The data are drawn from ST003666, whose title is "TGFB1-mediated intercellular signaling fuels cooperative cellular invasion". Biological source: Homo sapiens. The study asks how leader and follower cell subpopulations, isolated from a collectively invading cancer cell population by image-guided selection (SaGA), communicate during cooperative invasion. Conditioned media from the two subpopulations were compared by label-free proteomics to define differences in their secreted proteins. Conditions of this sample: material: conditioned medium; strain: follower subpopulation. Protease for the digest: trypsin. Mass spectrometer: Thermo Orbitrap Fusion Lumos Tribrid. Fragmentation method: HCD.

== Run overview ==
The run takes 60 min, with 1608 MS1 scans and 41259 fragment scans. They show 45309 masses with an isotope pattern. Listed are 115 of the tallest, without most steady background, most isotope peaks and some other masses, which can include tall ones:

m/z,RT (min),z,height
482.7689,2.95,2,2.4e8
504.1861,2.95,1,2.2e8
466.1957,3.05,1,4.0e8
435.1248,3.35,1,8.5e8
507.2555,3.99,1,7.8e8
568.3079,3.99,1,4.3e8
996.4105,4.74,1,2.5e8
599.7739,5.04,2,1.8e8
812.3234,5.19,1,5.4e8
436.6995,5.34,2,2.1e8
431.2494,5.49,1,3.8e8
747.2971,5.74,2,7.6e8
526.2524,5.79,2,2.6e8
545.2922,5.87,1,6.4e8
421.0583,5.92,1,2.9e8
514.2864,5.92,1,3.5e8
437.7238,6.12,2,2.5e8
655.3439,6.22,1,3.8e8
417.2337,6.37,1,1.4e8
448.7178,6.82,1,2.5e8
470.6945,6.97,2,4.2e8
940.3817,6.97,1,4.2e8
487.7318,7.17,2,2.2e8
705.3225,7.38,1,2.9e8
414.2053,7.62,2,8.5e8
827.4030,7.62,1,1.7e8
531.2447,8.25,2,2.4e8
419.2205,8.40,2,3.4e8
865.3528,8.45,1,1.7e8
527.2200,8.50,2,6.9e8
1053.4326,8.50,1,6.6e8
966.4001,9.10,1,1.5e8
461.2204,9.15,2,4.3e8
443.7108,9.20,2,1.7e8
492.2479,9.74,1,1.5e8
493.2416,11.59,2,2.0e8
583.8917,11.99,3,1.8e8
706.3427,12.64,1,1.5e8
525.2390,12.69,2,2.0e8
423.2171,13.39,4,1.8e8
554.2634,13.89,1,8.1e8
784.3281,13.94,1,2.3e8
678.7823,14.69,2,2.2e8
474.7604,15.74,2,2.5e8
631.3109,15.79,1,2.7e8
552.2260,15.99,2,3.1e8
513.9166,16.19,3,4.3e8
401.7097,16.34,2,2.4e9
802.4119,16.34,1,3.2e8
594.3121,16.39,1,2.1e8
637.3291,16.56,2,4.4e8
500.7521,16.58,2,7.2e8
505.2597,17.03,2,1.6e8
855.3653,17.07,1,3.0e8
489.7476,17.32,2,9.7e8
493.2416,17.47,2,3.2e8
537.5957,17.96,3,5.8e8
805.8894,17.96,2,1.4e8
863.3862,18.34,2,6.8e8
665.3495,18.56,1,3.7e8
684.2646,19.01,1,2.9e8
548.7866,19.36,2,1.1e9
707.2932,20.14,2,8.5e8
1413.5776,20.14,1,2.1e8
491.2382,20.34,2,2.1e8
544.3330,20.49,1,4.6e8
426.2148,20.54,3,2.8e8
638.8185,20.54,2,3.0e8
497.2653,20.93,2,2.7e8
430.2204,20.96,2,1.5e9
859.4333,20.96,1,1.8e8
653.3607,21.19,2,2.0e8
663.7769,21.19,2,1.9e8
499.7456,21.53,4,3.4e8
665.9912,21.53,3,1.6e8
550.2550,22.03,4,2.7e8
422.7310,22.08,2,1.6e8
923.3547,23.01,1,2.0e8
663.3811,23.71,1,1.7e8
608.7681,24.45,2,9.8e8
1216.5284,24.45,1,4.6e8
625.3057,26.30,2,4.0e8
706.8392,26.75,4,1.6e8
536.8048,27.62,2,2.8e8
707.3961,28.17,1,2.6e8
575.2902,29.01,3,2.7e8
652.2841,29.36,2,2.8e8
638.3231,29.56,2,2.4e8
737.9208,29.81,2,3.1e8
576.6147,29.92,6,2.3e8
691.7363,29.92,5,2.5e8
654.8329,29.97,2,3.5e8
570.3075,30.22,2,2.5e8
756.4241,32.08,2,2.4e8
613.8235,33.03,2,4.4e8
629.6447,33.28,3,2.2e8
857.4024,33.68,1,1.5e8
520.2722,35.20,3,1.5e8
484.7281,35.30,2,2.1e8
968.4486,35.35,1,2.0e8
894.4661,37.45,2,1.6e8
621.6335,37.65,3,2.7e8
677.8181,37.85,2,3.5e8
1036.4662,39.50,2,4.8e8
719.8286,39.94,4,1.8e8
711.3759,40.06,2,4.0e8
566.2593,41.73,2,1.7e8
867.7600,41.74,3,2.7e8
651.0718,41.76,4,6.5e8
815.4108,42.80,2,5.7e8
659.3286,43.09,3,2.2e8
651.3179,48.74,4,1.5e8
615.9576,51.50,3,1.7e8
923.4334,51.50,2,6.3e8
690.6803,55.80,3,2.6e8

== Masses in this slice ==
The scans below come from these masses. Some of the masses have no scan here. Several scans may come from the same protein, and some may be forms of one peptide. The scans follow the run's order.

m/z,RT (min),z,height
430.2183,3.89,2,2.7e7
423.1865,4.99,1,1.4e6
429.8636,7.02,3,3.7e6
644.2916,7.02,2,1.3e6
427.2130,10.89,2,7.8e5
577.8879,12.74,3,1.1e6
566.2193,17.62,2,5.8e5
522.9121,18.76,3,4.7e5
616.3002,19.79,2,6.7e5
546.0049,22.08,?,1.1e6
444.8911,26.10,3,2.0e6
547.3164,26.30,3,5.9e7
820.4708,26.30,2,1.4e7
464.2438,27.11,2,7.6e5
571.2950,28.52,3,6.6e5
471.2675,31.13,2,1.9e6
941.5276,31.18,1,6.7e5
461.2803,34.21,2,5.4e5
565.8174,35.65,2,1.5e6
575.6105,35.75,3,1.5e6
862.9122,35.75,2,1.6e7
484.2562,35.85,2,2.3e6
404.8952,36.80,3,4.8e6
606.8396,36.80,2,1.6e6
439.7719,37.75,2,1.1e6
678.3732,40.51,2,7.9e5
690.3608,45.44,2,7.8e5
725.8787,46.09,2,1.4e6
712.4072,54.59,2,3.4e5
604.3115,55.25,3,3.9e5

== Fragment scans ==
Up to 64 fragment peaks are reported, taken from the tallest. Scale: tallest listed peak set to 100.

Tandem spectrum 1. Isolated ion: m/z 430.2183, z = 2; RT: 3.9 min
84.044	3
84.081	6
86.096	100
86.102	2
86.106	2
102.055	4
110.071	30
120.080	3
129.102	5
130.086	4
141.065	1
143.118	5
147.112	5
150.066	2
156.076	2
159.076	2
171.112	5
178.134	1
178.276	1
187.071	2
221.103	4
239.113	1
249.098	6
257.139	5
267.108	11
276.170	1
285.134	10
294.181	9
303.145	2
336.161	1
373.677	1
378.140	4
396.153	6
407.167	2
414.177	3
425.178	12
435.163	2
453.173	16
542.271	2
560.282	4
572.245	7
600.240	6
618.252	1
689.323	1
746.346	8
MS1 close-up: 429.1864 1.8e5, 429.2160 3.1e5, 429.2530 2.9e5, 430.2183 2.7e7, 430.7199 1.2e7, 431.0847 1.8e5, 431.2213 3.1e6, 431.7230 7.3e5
Annotation: 147.112 (y1 +K) | 294.181 (y2 +F) | 560.282 (y4 +EH) | 689.323 (y5 +E) | 746.346 (y6 +G) | 373.677 (y6^2+) | 171.112 (b2 +LG) | 129.102 (y1-H2O) | 130.086 (y1-NH3) | 276.170 (y2-H2O) | 542.271 (y4-H2O) | 336.161 (y5-H2O^2+) | 143.118 (a2) | 159.076 (int. GE-CO) | 187.071 (int. GE) | 239.113 (int. EH-CO) | 249.098 (int. EH-H2O) | 257.139 (int. HF-CO) | 267.108 (int. EH) | 285.134 (int. HF) | 378.140 (int. EEH-H2O) | 396.153 (int. EEH) | 414.177 (int. EHF) | 453.173 (int. GEEH) | 84.044 (imm(E-H2O)) | 84.081 (imm(K-NH3)) | 86.096 (imm(L/I)) | 102.055 (imm(E)) | 110.071 (imm(H)) | 120.080 (imm(F))
Proposed sequence: LGEEHFK
Certainty: 98%
Source protein: Albumin (ALB, P02769, Bos taurus), a common contaminant

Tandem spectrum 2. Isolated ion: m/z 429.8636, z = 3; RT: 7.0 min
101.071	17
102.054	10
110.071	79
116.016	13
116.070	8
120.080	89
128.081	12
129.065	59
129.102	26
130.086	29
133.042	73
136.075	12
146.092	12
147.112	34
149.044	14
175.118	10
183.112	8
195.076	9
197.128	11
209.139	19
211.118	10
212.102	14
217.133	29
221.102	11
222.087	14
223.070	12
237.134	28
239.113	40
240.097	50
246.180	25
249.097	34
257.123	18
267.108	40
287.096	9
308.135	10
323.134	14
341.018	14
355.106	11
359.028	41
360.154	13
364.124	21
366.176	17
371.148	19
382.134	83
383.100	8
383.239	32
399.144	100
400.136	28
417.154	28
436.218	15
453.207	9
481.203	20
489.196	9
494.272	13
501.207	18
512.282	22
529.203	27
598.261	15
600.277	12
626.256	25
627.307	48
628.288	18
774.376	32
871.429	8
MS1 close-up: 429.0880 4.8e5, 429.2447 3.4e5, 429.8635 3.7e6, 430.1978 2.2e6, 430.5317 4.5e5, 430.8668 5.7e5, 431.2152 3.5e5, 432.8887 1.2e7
Annotation: 147.112 (y1 +K) | 246.180 (y2 +V) | 383.239 (y3 +H) | 512.282 (y4 +E) | 627.307 (y5 +D) | 774.376 (y6 +F) | 871.429 (y7 +P) | 436.218 (y7^2+) | 257.123 (b2 +QQ) | 417.154 (b3 +C(cam)) | 129.102 (y1-H2O) | 130.086 (y1-NH3) | 494.272 (y4-H2O) | 239.113 (b2-H2O) | 240.097 (b2-NH3) | 399.144 (b3-H2O) | 101.071 (a1) | 209.139 (int. HV-CO) | 237.134 (int. HV) | 249.097 (int. EH-H2O) | 267.108 (int. EH) | 360.154 (int. PFD) | 364.124 (int. DEH-H2O) | 366.176 (int. EHV) | 382.134 (int. DEH) | 481.203 (int. DEHV) | 489.196 (int. PFDE) | 529.203 (int. FDEH) | 626.256 (int. PFDEH) | 102.054 (imm(E)) | 110.071 (imm(H)) | 120.080 (imm(F)) | 133.042 (imm(C(cam)))
Proposed sequence: QQC(cam)PFDEHVK
Certainty: 99%
Source protein: Albumin (ALB, P02769, Bos taurus), a common contaminant

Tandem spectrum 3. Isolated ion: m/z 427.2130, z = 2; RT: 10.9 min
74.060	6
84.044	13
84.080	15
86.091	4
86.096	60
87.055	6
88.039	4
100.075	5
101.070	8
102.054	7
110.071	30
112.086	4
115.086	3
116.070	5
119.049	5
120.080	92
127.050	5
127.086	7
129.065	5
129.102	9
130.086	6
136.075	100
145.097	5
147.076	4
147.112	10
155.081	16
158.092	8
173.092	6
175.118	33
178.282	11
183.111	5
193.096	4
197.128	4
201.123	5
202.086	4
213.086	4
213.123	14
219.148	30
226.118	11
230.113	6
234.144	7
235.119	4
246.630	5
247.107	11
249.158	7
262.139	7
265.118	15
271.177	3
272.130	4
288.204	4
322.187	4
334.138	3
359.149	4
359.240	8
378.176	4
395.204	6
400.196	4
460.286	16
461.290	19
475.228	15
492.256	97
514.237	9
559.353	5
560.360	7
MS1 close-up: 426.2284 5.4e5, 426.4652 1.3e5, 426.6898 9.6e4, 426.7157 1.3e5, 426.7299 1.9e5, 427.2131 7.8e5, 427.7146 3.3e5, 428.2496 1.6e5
Annotation: 175.118 (y1 +R) | 395.204 (y3 +GY) | 492.256 (y4 +P) | 246.630 (y4^2+) | 158.092 (y1-NH3) | 378.176 (y3-NH3) | 475.228 (y4-NH3) | 219.148 (a2) | 127.086 (int. PG-CO) | 155.081 (int. PG) | 213.086 (int. DP) | 88.039 (imm(D)) | 112.086 (imm(R-NH3)) | 120.080 (imm(F)) | 136.075 (imm(Y))
Proposed sequence: VFDPGYR
Certainty: 65%
Source protein: N-acetylglucosamine-6-sulfatase (GNS, P15586), if the peptide is right

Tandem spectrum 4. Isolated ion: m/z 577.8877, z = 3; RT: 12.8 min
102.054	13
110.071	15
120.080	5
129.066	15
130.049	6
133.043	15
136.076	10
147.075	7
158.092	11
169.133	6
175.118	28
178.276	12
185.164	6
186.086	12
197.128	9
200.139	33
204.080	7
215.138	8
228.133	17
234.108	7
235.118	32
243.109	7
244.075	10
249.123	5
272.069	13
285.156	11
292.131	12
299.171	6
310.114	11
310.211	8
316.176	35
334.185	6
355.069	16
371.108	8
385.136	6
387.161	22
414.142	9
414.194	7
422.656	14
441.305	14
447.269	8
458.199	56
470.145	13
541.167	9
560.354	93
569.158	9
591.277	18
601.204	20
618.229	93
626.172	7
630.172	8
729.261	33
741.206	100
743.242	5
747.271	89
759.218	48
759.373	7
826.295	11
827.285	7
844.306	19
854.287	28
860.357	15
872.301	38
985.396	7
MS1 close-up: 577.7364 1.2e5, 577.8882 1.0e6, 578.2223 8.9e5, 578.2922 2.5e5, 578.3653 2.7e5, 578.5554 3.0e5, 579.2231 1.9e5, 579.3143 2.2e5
Annotation: 175.118 (y1 +R) | 387.161 (y3 +D(-h2o)D) | 458.199 (y4 +A) | 618.229 (y5 +C(cam)) | 747.271 (y6 +E) | 860.357 (y7 +L) | 759.218 (b6) | 872.301 (b7 +L) | 158.092 (y1-NH3) | 601.204 (y5-NH3) | 729.261 (y6-H2O) | 272.069 (b2-H2O) | 569.158 (b4-H2O) | 741.206 (b6-H2O) | 371.108 (b6-H2O^2+) | 854.287 (b7-H2O) | 102.054 (a1) | 844.306 (a7) | 310.114 (int. HGD) | 470.145 (int. C(cam)HGD) | 110.071 (imm(H)) | 133.043 (imm(C(cam)))
Proposed sequence: EC(cam)C(cam)HGDLLEC(cam)AD(-h2o)DR
Certainty: 45%
Other contenders: EC(cam)C(cam)HGDLLEC(cam)ADD(-h2o)R [45%]
The doubt is over which residue is modified.
Source protein: Albumin (ALB, P02769, Bos taurus), a common contaminant

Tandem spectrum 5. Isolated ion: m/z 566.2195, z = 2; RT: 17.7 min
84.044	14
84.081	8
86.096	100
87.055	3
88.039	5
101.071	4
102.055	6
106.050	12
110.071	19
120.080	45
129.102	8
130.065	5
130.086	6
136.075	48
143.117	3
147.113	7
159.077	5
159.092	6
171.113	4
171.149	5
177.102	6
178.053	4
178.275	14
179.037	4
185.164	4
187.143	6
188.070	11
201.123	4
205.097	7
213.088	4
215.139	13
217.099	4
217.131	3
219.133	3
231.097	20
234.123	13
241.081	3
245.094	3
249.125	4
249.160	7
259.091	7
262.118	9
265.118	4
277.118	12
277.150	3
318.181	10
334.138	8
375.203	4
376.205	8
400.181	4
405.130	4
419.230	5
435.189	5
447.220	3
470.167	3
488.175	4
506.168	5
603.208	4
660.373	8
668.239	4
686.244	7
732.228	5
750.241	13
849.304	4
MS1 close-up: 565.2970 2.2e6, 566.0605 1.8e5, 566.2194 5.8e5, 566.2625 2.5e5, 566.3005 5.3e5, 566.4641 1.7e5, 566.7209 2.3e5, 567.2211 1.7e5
Annotation: 106.050 (y1 +S) | 219.133 (y2 +L) | 245.094 (b2 +M(ox)P) | 405.130 (b3 +C(cam)) | 506.168 (b4 +T) | 750.241 (b6 +ED) | 88.039 (y1-H2O) | 201.123 (y2-H2O) | 686.244 (b6-CH4SO) | 732.228 (b6-H2O) | 849.304 (b7-CH4SO) | 217.099 (a2) | 603.208 (int. PC(cam)TED) | 84.044 (imm(E-H2O)) | 86.096 (imm(L/I)) | 102.055 (imm(E)) | 136.075 (imm(Y))
Proposed sequence: M(ox)PC(cam)TEDYLS
Certainty: 75%
Source protein: Albumin (ALB, P02769, Bos taurus), a common contaminant, if the peptide is right

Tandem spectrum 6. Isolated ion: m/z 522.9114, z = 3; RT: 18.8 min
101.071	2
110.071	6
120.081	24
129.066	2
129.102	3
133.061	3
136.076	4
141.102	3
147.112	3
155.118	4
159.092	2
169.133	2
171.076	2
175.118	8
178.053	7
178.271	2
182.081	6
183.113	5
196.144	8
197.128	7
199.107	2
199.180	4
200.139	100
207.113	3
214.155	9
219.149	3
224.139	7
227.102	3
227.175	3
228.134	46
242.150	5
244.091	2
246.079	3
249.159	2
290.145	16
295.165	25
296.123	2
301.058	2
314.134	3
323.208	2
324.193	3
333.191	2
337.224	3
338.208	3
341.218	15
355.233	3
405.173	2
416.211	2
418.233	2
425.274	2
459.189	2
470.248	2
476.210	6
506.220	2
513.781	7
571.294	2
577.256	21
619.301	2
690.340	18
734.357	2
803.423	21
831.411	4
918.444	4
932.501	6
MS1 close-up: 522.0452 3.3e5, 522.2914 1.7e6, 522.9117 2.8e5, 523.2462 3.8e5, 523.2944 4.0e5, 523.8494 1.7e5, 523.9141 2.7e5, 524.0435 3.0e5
Annotation: 147.112 (y1 +K) | 333.191 (y2 +W) | 470.248 (y3 +H) | 571.294 (y4 +T) | 734.357 (y5 +Y) | 831.411 (y6 +P) | 416.211 (y6^2+) | 918.444 (y7 +S) | 129.102 (y1-H2O) | 405.173 (b4-H2O) | 207.113 (a2) | 110.071 (imm(H)) | 120.081 (imm(F)) | 136.076 (imm(Y)) | 159.092 (imm(W))
Proposed sequence: FSTSPESPYTHWK
Certainty: 90%
Source protein: Protein arginine N-methyltransferase 1 (PRMT1, Q99873)

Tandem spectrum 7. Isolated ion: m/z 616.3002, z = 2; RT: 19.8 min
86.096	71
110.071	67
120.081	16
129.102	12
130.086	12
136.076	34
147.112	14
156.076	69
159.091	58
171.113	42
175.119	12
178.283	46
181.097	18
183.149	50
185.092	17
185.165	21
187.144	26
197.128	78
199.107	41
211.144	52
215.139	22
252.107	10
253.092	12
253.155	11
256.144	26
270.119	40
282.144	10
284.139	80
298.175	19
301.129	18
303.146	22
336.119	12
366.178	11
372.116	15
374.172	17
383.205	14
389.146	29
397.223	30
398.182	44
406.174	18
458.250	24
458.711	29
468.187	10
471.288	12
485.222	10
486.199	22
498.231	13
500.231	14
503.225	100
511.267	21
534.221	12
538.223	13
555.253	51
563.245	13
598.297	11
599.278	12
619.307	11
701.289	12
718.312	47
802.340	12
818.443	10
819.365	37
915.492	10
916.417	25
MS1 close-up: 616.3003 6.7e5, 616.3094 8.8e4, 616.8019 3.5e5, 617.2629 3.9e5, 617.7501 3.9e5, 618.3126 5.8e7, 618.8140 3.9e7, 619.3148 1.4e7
Annotation: 156.076 (y1 +H) | 270.119 (y2 +N) | 383.205 (y3 +L) | 498.231 (y4 +D) | 555.253 (y5 +G) | 718.312 (y6 +Y) | 819.365 (y7 +T) | 916.417 (y8 +P) | 458.711 (y8^2+) | 215.139 (b2 +LT) | 252.107 (y2-H2O) | 253.092 (y2-NH3) | 366.178 (y3-NH3) | 538.223 (y5-NH3) | 701.289 (y6-NH3) | 802.340 (y7-NH3) | 500.231 (y9-H2O^2+) | 197.128 (b2-H2O) | 298.175 (b3-H2O) | 187.144 (a2) | 171.113 (int. TP-CO) | 181.097 (int. TP-H2O) | 199.107 (int. TP) | 336.119 (int. YGD) | 534.221 (int. PTYGD) | 86.096 (imm(L/I)) | 110.071 (imm(H)) | 136.076 (imm(Y))
Proposed sequence: LTTPTYGDLNH
Certainty: 99%
Source protein: Tubulin beta chain (TUBB, P07437) (or a close relative)

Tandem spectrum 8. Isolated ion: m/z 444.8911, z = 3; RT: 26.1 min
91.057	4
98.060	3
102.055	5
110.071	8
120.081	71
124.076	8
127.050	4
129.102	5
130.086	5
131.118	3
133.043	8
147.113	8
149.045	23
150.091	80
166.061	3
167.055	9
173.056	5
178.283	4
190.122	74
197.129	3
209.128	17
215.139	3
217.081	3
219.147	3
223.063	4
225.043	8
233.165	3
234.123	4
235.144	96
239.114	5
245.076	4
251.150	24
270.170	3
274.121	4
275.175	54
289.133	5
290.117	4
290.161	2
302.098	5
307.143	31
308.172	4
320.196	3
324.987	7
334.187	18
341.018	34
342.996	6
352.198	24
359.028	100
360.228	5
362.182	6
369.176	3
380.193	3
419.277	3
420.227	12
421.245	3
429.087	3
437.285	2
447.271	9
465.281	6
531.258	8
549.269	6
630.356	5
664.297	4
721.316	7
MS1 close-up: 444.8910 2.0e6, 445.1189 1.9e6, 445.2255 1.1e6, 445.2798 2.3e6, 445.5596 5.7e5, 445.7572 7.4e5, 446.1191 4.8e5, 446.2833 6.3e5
Annotation: 147.113 (y1 +K) | 307.143 (y2 +C(cam)) | 420.227 (y3 +L) | 549.269 (y4 +E) | 664.297 (y5 +D) | 721.316 (y6 +G) | 251.150 (b2 +LH) | 352.198 (b3 +T) | 465.281 (b4 +L) | 129.102 (y1-H2O) | 130.086 (y1-NH3) | 289.133 (y2-H2O) | 290.117 (y2-NH3) | 531.258 (y4-H2O) | 334.187 (b3-H2O) | 447.271 (b4-H2O) | 437.285 (a4) | 302.098 (int. GDE) | 102.055 (imm(E)) | 110.071 (imm(H)) | 120.081 (imm(F)) | 133.043 (imm(C(cam)))
Proposed sequence: LHTLFGDELC(cam)K
Certainty: 99%
Source protein: Albumin (ALB, P02769, Bos taurus), a common contaminant

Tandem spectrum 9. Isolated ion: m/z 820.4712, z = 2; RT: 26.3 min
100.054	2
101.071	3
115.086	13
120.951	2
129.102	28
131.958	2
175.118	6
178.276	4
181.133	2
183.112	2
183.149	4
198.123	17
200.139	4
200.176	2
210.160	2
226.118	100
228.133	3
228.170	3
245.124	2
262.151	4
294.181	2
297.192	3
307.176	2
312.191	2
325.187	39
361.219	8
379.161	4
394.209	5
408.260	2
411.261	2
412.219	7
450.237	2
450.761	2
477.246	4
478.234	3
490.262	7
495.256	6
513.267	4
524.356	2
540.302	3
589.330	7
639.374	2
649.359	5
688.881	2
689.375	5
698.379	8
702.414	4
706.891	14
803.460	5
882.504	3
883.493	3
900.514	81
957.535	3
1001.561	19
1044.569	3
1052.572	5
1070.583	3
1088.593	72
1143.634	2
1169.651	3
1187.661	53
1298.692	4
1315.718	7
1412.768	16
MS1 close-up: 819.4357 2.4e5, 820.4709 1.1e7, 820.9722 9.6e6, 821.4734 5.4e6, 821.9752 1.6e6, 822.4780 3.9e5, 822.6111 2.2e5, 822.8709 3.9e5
Annotation: 175.118 (y1 +R) | 262.151 (y2 +S) | 361.219 (y3 +V) | 490.262 (y4 +E) | 589.330 (y5 +V) | 702.414 (y6 +L) | 803.460 (y7 +T) | 900.514 (y8 +P) | 450.761 (y8^2+) | 1001.561 (y9 +T) | 1088.593 (y10 +S) | 1187.661 (y11 +V) | 1315.718 (y12 +Q) | 1412.768 (y13 +P) | 706.891 (y13^2+) | 228.170 (b2 +KV) | 245.124 (y2-NH3) | 882.504 (y8-H2O) | 883.493 (y8-NH3) | 1070.583 (y10-H2O) | 1169.651 (y11-H2O) | 1298.692 (y12-NH3) | 649.359 (y12-H2O^2+) | 698.379 (y13-NH3^2+) | 210.160 (b2-H2O) | 200.176 (a2) | 198.123 (int. PQ-CO) | 200.139 (int. QV-CO) | 226.118 (int. PQ) | 228.133 (int. QV) | 294.181 (int. PTL-H2O) | 312.191 (int. PTL) | 325.187 (int. VPQ) | 411.261 (int. PTLV) | 412.219 (int. PQVS) | 513.267 (int. PQVST) | 540.302 (int. PTLVE) | 639.374 (int. PTLVEV) | 101.071 (imm(Q))
Proposed sequence: KVPQVSTPTLVEVSR
Certainty: 99%
Source protein: Albumin (ALB, P02769, Bos taurus), a common contaminant

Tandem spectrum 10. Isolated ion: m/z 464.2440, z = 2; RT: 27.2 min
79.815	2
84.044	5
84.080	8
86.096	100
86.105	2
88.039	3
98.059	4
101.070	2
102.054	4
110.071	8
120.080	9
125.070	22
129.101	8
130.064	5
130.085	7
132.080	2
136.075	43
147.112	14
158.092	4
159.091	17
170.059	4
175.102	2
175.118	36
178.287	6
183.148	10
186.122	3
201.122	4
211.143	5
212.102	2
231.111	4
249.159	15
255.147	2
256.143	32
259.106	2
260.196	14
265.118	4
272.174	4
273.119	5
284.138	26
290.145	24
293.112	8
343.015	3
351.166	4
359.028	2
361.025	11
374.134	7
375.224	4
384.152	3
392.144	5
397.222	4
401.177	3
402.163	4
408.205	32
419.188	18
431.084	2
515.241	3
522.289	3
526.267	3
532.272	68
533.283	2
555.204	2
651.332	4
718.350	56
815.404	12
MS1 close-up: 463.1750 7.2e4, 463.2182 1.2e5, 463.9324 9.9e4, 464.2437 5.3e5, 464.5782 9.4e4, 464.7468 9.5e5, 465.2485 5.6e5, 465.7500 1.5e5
Annotation: 147.112 (y1 +K) | 260.196 (y2 +I) | 375.224 (y3 +D) | 522.289 (y4 +F) | 651.332 (y5 +E) | 129.101 (y1-H2O) | 130.085 (y1-NH3) | 249.159 (a2) | 374.134 (int. EFD-H2O) | 392.144 (int. EFD) | 555.204 (int. YEFD) | 84.044 (imm(E-H2O)) | 84.080 (imm(K-NH3)) | 86.096 (imm(L/I)) | 88.039 (imm(D)) | 102.054 (imm(E)) | 120.080 (imm(F)) | 136.075 (imm(Y))
Proposed sequence: LYEFDIK
Certainty: 80%
Source protein: N-acetylglucosamine-6-sulfatase (GNS, P15586), if the peptide is right

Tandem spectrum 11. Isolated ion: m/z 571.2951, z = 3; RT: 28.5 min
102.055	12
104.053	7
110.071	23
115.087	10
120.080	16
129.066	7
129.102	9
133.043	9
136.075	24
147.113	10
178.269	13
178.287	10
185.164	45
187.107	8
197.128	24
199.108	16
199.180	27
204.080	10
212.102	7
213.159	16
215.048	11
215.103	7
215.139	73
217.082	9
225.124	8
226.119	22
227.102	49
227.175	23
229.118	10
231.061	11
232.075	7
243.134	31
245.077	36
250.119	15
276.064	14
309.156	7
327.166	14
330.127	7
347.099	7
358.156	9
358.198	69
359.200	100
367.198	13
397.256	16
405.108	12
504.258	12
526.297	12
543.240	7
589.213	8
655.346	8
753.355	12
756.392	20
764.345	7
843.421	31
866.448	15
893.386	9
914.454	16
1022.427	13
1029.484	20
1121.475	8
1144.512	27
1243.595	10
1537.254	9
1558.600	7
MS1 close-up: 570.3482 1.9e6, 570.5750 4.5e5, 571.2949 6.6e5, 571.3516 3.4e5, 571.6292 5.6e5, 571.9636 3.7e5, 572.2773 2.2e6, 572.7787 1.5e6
Annotation: 147.113 (y1 +K) | 397.256 (y3 +HL) | 526.297 (y4 +E) | 655.346 (y5 +E) | 756.392 (y6 +T) | 843.421 (y7 +S) | 914.454 (y8 +A) | 1029.484 (y9 +D) | 1144.512 (y10 +D) | 243.134 (b2 +EI) | 129.102 (y1-H2O) | 225.124 (b2-H2O) | 102.055 (a1) | 215.139 (a2) | 330.127 (int. VDD) | 110.071 (imm(H))
Proposed sequence: EIILVDDASTEEHLK
Certainty: 99%
Source protein: Polypeptide N-acetylgalactosaminyltransferase 6 (GALNT6, Q8NCL4)

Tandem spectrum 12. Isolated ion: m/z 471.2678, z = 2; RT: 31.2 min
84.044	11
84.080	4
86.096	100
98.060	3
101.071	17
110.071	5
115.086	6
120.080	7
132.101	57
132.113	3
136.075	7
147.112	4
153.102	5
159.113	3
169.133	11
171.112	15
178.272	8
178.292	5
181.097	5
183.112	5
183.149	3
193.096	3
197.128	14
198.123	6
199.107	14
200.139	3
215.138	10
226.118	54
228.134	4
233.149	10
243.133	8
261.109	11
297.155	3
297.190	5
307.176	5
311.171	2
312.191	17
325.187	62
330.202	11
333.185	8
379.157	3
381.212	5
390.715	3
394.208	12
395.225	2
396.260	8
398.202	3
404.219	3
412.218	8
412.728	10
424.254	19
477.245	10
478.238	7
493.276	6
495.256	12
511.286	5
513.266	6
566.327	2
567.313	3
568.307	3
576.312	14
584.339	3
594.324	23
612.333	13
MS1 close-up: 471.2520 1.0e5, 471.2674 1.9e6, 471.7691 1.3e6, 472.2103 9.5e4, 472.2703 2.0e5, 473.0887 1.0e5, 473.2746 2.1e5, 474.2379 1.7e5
Annotation: 132.101 (y1 +L) | 233.149 (y2 +T) | 330.202 (y3 +P) | 197.128 (b2 +VP) | 325.187 (b3 +Q) | 424.254 (b4 +V) | 511.286 (b5 +S) | 612.333 (b6 +T) | 215.138 (y2-H2O) | 312.191 (y3-H2O) | 307.176 (b3-H2O) | 493.276 (b5-H2O) | 594.324 (b6-H2O) | 169.133 (a2) | 297.190 (a3) | 396.260 (a4) | 584.339 (a6) | 171.112 (int. TP-CO) | 181.097 (int. TP-H2O) | 198.123 (int. PQ-CO) | 199.107 (int. TP) | 200.139 (int. QV-CO) | 226.118 (int. PQ) | 228.134 (int. QV) | 412.218 (int. PQVS) | 513.266 (int. PQVST) | 84.044 (imm(Q-NH3)) | 86.096 (imm(L/I)) | 101.071 (imm(Q))
Proposed sequence: VPQVSTPTL
Certainty: 99%
Source protein: Albumin (ALB, P02769, Bos taurus), a common contaminant

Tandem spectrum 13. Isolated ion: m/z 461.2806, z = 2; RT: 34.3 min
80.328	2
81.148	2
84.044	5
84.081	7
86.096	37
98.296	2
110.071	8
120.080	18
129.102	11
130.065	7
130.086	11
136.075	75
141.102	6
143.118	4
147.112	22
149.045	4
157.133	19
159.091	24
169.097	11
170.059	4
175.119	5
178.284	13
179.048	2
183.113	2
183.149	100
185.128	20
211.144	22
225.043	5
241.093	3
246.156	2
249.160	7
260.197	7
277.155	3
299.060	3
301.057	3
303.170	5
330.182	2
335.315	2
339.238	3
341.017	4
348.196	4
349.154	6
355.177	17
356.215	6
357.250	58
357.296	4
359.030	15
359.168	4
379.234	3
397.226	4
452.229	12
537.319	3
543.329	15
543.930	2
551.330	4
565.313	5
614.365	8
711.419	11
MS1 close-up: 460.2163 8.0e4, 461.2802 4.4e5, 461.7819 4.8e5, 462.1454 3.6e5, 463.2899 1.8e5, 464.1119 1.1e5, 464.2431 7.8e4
Annotation: 147.112 (y1 +K) | 260.197 (y2 +I) | 357.250 (y3 +P) | 543.329 (y4 +W) | 614.365 (y5 +A) | 711.419 (y6 +P) | 356.215 (y6^2+) | 211.144 (b2 +PL) | 379.234 (b4 +PA) | 565.313 (b5 +W) | 129.102 (y1-H2O) | 130.086 (y1-NH3) | 339.238 (y3-H2O) | 183.149 (a2) | 537.319 (a5) | 141.102 (int. PA-CO) | 169.097 (int. PA) | 355.177 (int. PAW) | 397.226 (int. WPI) | 452.229 (int. PAWP) | 84.081 (imm(K-NH3)) | 86.096 (imm(L/I)) | 159.091 (imm(W))
Proposed sequence: PLPAWPIK
Certainty: 99%
Source protein: Lysosomal Pro-X carboxypeptidase (PRCP, P42785)

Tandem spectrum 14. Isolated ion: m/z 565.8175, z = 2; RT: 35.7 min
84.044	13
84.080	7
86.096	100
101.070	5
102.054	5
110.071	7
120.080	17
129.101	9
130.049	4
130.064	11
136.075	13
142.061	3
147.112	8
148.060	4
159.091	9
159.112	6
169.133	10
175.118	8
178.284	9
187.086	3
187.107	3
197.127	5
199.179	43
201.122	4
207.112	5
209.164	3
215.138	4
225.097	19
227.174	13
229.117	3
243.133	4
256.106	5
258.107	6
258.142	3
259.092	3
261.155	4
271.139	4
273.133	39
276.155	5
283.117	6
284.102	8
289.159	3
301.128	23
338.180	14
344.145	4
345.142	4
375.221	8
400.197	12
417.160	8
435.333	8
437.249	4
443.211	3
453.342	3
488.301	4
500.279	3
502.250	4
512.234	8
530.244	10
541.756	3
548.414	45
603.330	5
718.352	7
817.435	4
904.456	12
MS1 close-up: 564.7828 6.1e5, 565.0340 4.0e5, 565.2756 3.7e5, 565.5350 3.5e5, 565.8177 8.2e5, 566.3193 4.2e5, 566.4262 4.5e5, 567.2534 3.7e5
Annotation: 147.112 (y1 +K) | 276.155 (y2 +E) | 375.221 (y3 +V) | 488.301 (y4 +L) | 603.330 (y5 +D) | 718.352 (y6 +D) | 904.456 (y8 +SV) | 227.174 (b2 +LL) | 129.101 (y1-H2O) | 258.142 (y2-H2O) | 209.164 (b2-H2O) | 199.179 (a2) | 344.145 (int. DDL) | 417.160 (int. SVDD) | 443.211 (int. VDDL) | 84.044 (imm(E-H2O)) | 84.080 (imm(K-NH3)) | 86.096 (imm(L/I)) | 102.054 (imm(E))
Proposed sequence: LLSVDDLVEK
Certainty: 99%
Source protein: N-acetylglucosamine-6-sulfatase (GNS, P15586)

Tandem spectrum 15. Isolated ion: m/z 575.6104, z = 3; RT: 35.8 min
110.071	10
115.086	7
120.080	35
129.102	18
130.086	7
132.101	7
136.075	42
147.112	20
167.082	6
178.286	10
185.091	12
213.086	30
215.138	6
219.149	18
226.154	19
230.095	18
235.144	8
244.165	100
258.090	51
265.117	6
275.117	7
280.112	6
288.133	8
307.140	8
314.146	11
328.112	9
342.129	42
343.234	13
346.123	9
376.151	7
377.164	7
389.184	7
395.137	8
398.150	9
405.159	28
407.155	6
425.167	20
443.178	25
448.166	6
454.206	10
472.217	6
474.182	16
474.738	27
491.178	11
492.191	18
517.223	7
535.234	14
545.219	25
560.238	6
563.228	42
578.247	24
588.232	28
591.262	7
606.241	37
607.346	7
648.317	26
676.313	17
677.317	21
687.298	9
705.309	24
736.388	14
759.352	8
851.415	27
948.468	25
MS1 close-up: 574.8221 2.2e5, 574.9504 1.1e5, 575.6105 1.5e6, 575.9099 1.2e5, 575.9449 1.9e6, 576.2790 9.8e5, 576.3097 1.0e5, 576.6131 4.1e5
Annotation: 147.112 (y1 +K) | 244.165 (y2 +P) | 343.234 (y3 +V) | 607.346 (y5 +TY) | 736.388 (y6 +E) | 851.415 (y7 +D) | 948.468 (y8 +P) | 474.738 (y8^2+) | 258.090 (b2 +PC(cam)) | 405.159 (b3 +F) | 492.191 (b4 +S) | 563.228 (b5 +A) | 676.313 (b6 +L) | 129.102 (y1-H2O) | 130.086 (y1-NH3) | 226.154 (y2-H2O) | 474.182 (b4-H2O) | 545.219 (b5-H2O) | 759.352 (b7-H2O) | 230.095 (a2) | 377.164 (a3) | 535.234 (a5) | 648.317 (a6) | 185.091 (int. PD-CO) | 213.086 (int. PD) | 215.138 (int. LT) | 265.117 (int. TY) | 328.112 (int. DET-H2O) | 342.129 (int. PDE) | 346.123 (int. DET) | 395.137 (int. C(cam)FS) | 443.178 (int. TPDE) | 606.241 (int. PDETY) | 705.309 (int. PDETYV) | 120.080 (imm(F)) | 136.075 (imm(Y))
Proposed sequence: PC(cam)FSALTPDETYVPK
Certainty: 99%
Source protein: Albumin (ALB, P02769, Bos taurus), a common contaminant

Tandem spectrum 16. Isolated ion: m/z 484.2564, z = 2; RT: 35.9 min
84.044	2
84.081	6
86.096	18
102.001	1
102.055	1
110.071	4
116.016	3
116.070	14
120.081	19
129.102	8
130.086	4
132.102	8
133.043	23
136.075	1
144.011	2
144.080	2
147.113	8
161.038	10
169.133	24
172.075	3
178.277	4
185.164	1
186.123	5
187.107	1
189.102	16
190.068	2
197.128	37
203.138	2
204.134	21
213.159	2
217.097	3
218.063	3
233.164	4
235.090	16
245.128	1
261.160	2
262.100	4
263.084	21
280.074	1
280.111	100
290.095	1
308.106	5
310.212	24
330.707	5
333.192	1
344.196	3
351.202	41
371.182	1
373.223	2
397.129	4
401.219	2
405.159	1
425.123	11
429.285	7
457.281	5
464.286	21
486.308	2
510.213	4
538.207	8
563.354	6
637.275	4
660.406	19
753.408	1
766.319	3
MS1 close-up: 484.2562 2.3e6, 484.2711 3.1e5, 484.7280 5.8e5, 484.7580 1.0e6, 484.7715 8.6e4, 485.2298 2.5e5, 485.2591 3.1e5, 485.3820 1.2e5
Annotation: 147.113 (y1 +K) | 204.134 (y2 +G) | 351.202 (y3 +F) | 464.286 (y4 +I) | 563.354 (y5 +V) | 660.406 (y6 +P) | 330.707 (y6^2+) | 308.106 (b2 +C(cam)F) | 405.159 (b3 +P) | 129.102 (y1-H2O) | 130.086 (y1-NH3) | 186.123 (y2-H2O) | 187.107 (y2-NH3) | 333.192 (y3-H2O) | 290.095 (b2-H2O) | 133.043 (a1) | 280.111 (a2) | 169.133 (int. PV-CO) | 185.164 (int. VI-CO) | 197.128 (int. PV) | 213.159 (int. VI) | 233.164 (int. IF-CO) | 245.128 (int. FP) | 261.160 (int. IF) | 310.212 (int. PVI) | 344.196 (int. FPV) | 457.281 (int. FPVI) | 84.081 (imm(K-NH3)) | 86.096 (imm(L/I)) | 120.081 (imm(F))
Proposed sequence: C(cam)FPVIFGK
Certainty: 99%
Source protein: Melanoma-associated antigen 4 (MAGEA4, P43358)

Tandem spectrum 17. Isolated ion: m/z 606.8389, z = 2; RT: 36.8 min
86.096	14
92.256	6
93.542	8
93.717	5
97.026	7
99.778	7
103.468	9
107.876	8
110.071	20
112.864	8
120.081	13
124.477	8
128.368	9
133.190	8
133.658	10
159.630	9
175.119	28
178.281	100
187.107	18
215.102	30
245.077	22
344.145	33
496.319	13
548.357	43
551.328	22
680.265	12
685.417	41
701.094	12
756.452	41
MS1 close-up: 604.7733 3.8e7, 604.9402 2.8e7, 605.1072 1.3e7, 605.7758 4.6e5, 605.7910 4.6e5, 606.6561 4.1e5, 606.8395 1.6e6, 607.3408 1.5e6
Annotation: 175.119 (y1 +R) | 548.357 (y4 +FLL) | 685.417 (y5 +H) | 756.452 (y6 +A) | 215.102 (b2 +VD) | 344.145 (b3 +E) | 187.107 (a2) | 245.077 (int. DE) | 86.096 (imm(L/I)) | 110.071 (imm(H)) | 120.081 (imm(F))
Proposed sequence: VDELAHFLLR
Certainty: 99%
Source protein: Melanoma-associated antigen 4 (MAGEA4, P43358)

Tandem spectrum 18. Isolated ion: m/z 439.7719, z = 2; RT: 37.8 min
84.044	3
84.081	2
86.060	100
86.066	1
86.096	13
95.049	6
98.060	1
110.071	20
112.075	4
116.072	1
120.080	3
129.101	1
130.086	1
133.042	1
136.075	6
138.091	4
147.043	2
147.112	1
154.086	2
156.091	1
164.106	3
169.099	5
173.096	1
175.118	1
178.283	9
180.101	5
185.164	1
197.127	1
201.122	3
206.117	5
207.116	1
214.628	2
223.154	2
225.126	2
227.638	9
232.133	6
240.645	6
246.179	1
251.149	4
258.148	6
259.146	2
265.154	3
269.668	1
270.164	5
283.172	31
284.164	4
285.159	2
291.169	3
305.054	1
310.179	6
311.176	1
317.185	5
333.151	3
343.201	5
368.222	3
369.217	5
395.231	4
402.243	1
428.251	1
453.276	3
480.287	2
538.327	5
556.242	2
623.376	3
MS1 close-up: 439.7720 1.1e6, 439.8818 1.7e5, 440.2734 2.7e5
Annotation: none made
Proposed sequence: none found

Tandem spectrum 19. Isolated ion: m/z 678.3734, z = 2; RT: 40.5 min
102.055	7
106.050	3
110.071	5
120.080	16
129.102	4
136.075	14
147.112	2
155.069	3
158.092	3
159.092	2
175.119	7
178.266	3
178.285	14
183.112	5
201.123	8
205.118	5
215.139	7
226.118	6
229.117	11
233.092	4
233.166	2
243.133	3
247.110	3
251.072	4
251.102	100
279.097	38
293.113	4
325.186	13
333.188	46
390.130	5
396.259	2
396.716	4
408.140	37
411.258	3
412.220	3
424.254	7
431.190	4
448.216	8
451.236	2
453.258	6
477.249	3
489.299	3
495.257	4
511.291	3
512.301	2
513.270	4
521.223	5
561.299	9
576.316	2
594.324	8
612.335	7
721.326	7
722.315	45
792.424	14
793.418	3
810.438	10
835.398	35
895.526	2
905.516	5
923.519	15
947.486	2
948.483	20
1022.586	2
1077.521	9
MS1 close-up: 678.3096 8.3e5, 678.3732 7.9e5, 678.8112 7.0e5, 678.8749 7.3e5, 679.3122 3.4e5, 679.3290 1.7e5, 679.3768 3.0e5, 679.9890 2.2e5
Relative to scan 12, this peptide measures about 414.21 Da heavier. Recurring here: scan 12's b3, b4, b5 and b6.
Annotation: 106.050 (y1 +S) | 205.118 (y2 +V) | 325.186 (b3 +VPQ) | 424.254 (b4 +V) | 511.291 (b5 +S) | 612.335 (b6 +T) | 810.438 (b8 +PT) | 923.519 (b9 +L) | 1022.586 (b10 +V) | 594.324 (b6-H2O) | 792.424 (b8-H2O) | 905.516 (b9-H2O) | 396.259 (a4) | 895.526 (a9) | 102.055 (imm(E))
Proposed sequence: VPQVSTPTLVEVS
Certainty: 90%
Source protein: Albumin (ALB, P02769, Bos taurus), a common contaminant

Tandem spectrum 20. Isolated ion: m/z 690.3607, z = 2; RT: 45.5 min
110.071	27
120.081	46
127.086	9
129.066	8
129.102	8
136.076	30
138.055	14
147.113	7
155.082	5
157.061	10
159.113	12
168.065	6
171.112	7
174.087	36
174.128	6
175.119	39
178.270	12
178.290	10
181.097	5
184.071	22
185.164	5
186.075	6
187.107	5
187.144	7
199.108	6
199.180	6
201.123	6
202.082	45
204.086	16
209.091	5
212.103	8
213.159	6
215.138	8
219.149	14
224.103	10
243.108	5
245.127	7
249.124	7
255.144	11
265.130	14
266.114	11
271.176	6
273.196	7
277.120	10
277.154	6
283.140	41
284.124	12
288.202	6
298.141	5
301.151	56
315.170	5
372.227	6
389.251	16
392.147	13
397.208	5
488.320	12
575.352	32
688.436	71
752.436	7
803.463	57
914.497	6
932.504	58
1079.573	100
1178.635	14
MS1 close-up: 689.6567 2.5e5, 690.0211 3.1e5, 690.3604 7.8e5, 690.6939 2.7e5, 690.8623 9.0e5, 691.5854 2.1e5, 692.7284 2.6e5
Annotation: 175.119 (y1 +R) | 288.202 (y2 +L) | 389.251 (y3 +T) | 488.320 (y4 +V) | 575.352 (y5 +S) | 688.436 (y6 +L) | 803.463 (y7 +D) | 932.504 (y8 +E) | 1079.573 (y9 +F) | 1178.635 (y10 +V) | 202.082 (b2 +NS) | 301.151 (b3 +V) | 271.176 (y2-NH3) | 372.227 (y3-NH3) | 914.497 (y8-H2O) | 184.071 (b2-H2O) | 283.140 (b3-H2O) | 284.124 (b3-NH3) | 174.087 (a2) | 159.113 (int. SV-CO) | 187.107 (int. SV) | 187.144 (int. TL-CO) | 201.123 (int. LS) | 215.138 (int. TL) | 249.124 (int. FE-CO) | 277.120 (int. FE) | 392.147 (int. FED) | 120.081 (imm(F))
Proposed sequence: NSVFEDLSVTLR
Certainty: 99%
Source protein: Renin receptor (ATP6AP2, O75787)

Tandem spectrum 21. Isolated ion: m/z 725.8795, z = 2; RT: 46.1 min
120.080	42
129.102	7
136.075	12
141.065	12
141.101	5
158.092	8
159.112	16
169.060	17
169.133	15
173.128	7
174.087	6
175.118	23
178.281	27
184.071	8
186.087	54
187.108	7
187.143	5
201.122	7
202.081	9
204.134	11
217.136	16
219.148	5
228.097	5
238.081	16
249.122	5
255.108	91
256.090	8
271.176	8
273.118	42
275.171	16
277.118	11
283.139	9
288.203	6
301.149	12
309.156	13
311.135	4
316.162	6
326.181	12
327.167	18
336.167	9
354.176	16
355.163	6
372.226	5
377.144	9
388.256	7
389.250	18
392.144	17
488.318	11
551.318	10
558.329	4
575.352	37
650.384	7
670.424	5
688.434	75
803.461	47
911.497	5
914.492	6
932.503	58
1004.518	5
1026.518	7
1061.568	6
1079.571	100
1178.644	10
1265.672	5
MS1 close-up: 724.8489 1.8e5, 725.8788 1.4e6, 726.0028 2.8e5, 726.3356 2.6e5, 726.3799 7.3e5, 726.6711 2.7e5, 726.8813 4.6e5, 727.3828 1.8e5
Compared with scan 20, this peptide measures about 71.04 Da heavier. The peaks in common include scan 20's y3, y4, y5, y6, y7, y8, y9 and y10. Shifted by that mass: that scan's b2 to 273.118 (b3 here).
Annotation: 175.118 (y1 +R) | 288.203 (y2 +L) | 389.250 (y3 +T) | 488.318 (y4 +V) | 575.352 (y5 +S) | 688.434 (y6 +L) | 803.461 (y7 +D) | 932.503 (y8 +E) | 1079.571 (y9 +F) | 1178.644 (y10 +V) | 1265.672 (y11 +S) | 186.087 (b2 +AN) | 273.118 (b3 +S) | 271.176 (y2-NH3) | 372.226 (y3-NH3) | 558.329 (y5-NH3) | 670.424 (y6-H2O) | 914.492 (y8-H2O) | 1061.568 (y9-H2O) | 169.060 (b2-NH3) | 255.108 (b3-H2O) | 256.090 (b3-NH3) | 354.176 (b4-H2O) | 355.163 (b4-NH3) | 158.092 (a2) | 159.112 (int. SV-CO) | 173.128 (int. LS-CO) | 174.087 (int. NS-CO) | 184.071 (int. NS-H2O) | 187.108 (int. SV) | 201.122 (int. LS) | 202.081 (int. NS) | 249.122 (int. FE-CO) | 277.118 (int. FE) | 283.139 (int. NSV-H2O) | 301.149 (int. NSV) | 392.144 (int. FED) | 120.080 (imm(F))
Proposed sequence: ANSVFEDLSVTLR
Certainty: 99%
Source protein: Renin receptor (ATP6AP2, O75787)
Likely also present: IM(ox)NGEADAMSLDGGFVYIAGK (3+, m/z 725.67): 204.134 (y2) | 275.171 (y3) | 388.256 (y4) | 551.318 (y5) | 650.384 (y6) | 911.497 (y9) | 1026.518 (y10)

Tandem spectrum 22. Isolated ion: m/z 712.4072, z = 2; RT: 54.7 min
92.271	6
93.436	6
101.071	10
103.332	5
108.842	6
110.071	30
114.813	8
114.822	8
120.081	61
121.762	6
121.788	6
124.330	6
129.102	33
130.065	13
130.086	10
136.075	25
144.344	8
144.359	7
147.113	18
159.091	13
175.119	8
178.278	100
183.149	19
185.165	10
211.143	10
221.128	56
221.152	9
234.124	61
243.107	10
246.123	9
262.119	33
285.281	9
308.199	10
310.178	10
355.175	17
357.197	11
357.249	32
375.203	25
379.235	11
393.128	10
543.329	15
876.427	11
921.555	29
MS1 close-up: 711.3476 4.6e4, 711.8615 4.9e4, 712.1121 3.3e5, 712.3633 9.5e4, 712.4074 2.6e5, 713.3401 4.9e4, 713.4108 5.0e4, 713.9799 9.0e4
Relative to scan 13, this peptide measures about 502.25 Da heavier. Recurring here: that scan's y1, y3 and y4.
Annotation: 147.113 (y1 +K) | 357.249 (y3 +PI) | 543.329 (y4 +W) | 921.555 (y8) | 262.119 (b2 +NF) | 375.203 (b3 +L) | 129.102 (y1-H2O) | 130.086 (y1-NH3) | 234.124 (a2) | 308.199 (int. PLP) | 355.175 (int. PAW) | 379.235 (int. PLPA) | 101.071 (imm(Q)) | 120.081 (imm(F)) | 159.091 (imm(W))
Proposed sequence: NFLQPLPAWPIK
Certainty: 99%
Source protein: Lysosomal Pro-X carboxypeptidase (PRCP, P42785)

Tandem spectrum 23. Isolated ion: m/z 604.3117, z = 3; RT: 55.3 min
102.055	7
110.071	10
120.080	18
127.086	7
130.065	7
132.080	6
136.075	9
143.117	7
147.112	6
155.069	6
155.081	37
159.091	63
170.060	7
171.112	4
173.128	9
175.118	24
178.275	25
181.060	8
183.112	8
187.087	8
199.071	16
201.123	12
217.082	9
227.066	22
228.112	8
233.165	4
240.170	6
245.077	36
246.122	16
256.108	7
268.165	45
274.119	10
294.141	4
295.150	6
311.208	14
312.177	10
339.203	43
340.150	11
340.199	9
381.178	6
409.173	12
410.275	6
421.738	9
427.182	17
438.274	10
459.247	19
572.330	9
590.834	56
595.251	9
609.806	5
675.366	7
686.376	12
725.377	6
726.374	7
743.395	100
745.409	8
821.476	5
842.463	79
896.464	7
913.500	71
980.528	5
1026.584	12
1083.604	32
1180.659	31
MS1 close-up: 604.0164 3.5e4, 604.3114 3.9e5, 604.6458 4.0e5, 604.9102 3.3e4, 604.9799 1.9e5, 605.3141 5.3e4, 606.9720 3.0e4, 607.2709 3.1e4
Annotation: 175.118 (y1 +R) | 312.177 (y2 +H) | 459.247 (y3 +F) | 572.330 (y4 +L) | 686.376 (y5 +N) | 743.395 (y6 +G) | 842.463 (y7 +V) | 421.738 (y7^2+) | 913.500 (y8 +A) | 1026.584 (y9 +L) | 1083.604 (y10 +G) | 1180.659 (y11 +P) | 590.834 (y11^2+) | 245.077 (b2 +ED) | 295.150 (y2-NH3) | 726.374 (y6-NH3) | 675.366 (y12-NH3^2+) | 227.066 (b2-H2O) | 340.150 (b3-H2O) | 427.182 (b4-H2O) | 102.055 (a1) | 217.082 (a2) | 127.086 (int. PG-CO) | 143.117 (int. GL-CO) | 155.081 (int. PG) | 171.112 (int. GL) | 173.128 (int. LS-CO) | 183.112 (int. LS-H2O) | 201.123 (int. LS) | 246.122 (int. SW-CO) | 256.108 (int. SW-H2O) | 268.165 (int. PGL) | 274.119 (int. SW) | 339.203 (int. PGLA) | 438.274 (int. PGLAV) | 110.071 (imm(H)) | 120.080 (imm(F)) | 159.091 (imm(W))
Proposed sequence: EDLSWPGLAVGNLFHR
Certainty: 99%
Source protein: Renin receptor (ATP6AP2, O75787)

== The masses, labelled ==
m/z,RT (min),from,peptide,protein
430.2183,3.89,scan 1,LGEEHFK,"ALB of Bos taurus, a contaminant"
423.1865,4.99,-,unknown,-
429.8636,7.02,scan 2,QQC(cam)PFDEHVK,"ALB of Bos taurus, a contaminant"
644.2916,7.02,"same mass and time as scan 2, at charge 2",QQC(cam)PFDEHVK,"ALB of Bos taurus, a contaminant"
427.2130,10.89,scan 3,VFDPGYR (uncertain),"GNS, if the peptide is right"
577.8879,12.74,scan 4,EC(cam)C(cam)HGDLLEC(cam)AD(-h2o)DR (site uncertain),"ALB of Bos taurus, a contaminant"
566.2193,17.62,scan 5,M(ox)PC(cam)TEDYLS (uncertain),"ALB of Bos taurus, a contaminant, if the peptide is right"
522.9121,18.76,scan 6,FSTSPESPYTHWK,PRMT1
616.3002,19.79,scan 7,LTTPTYGDLNH,TUBB (or a close relative)
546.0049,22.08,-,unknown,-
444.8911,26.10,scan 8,LHTLFGDELC(cam)K,"ALB of Bos taurus, a contaminant"
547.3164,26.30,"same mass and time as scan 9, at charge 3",KVPQVSTPTLVEVSR,"ALB of Bos taurus, a contaminant"
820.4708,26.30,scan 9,KVPQVSTPTLVEVSR,"ALB of Bos taurus, a contaminant"
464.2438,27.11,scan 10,LYEFDIK (uncertain),"GNS, if the peptide is right"
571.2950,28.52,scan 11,EIILVDDASTEEHLK,GALNT6
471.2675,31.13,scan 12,VPQVSTPTL,"ALB of Bos taurus, a contaminant"
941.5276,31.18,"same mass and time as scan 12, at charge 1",VPQVSTPTL,"ALB of Bos taurus, a contaminant"
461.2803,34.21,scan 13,PLPAWPIK,PRCP
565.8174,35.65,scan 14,LLSVDDLVEK,GNS
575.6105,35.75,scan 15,PC(cam)FSALTPDETYVPK,"ALB of Bos taurus, a contaminant"
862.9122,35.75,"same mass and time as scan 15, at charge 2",PC(cam)FSALTPDETYVPK,"ALB of Bos taurus, a contaminant"
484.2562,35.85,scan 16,C(cam)FPVIFGK,MAGEA4
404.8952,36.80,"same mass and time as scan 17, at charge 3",VDELAHFLLR,MAGEA4
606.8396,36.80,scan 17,VDELAHFLLR,MAGEA4
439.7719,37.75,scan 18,unknown,-
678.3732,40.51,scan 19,VPQVSTPTLVEVS,"ALB of Bos taurus, a contaminant"
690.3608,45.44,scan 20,NSVFEDLSVTLR,ATP6AP2
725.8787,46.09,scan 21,ANSVFEDLSVTLR,ATP6AP2
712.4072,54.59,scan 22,NFLQPLPAWPIK,PRCP
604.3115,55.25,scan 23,EDLSWPGLAVGNLFHR,ATP6AP2

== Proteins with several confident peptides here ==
- Scans 1, 2, 4, 8, 9, 12, 15 and 19: 8 peptides of Albumin (ALB, P02769, Bos taurus), a common contaminant. These scans cover residues 38-44, 56-65, 90-100, 267-280, 437-451 and 509-523 of its 607 residues. Scan 5 may belong here too.
- Scans 13 and 22: 2 peptides of Lysosomal Pro-X carboxypeptidase (PRCP, P42785). These scans cover residues 296-307 of its 496 residues.
- Scans 16 and 17: 2 peptides of Melanoma-associated antigen 4 (MAGEA4, P43358). These scans cover residues 114-123 and 147-154 of its 317 residues.
- Scans 20, 21 and 23: 3 peptides of Renin receptor (ATP6AP2, O75787). These scans cover residues 56-71 and 140-152 of its 350 residues.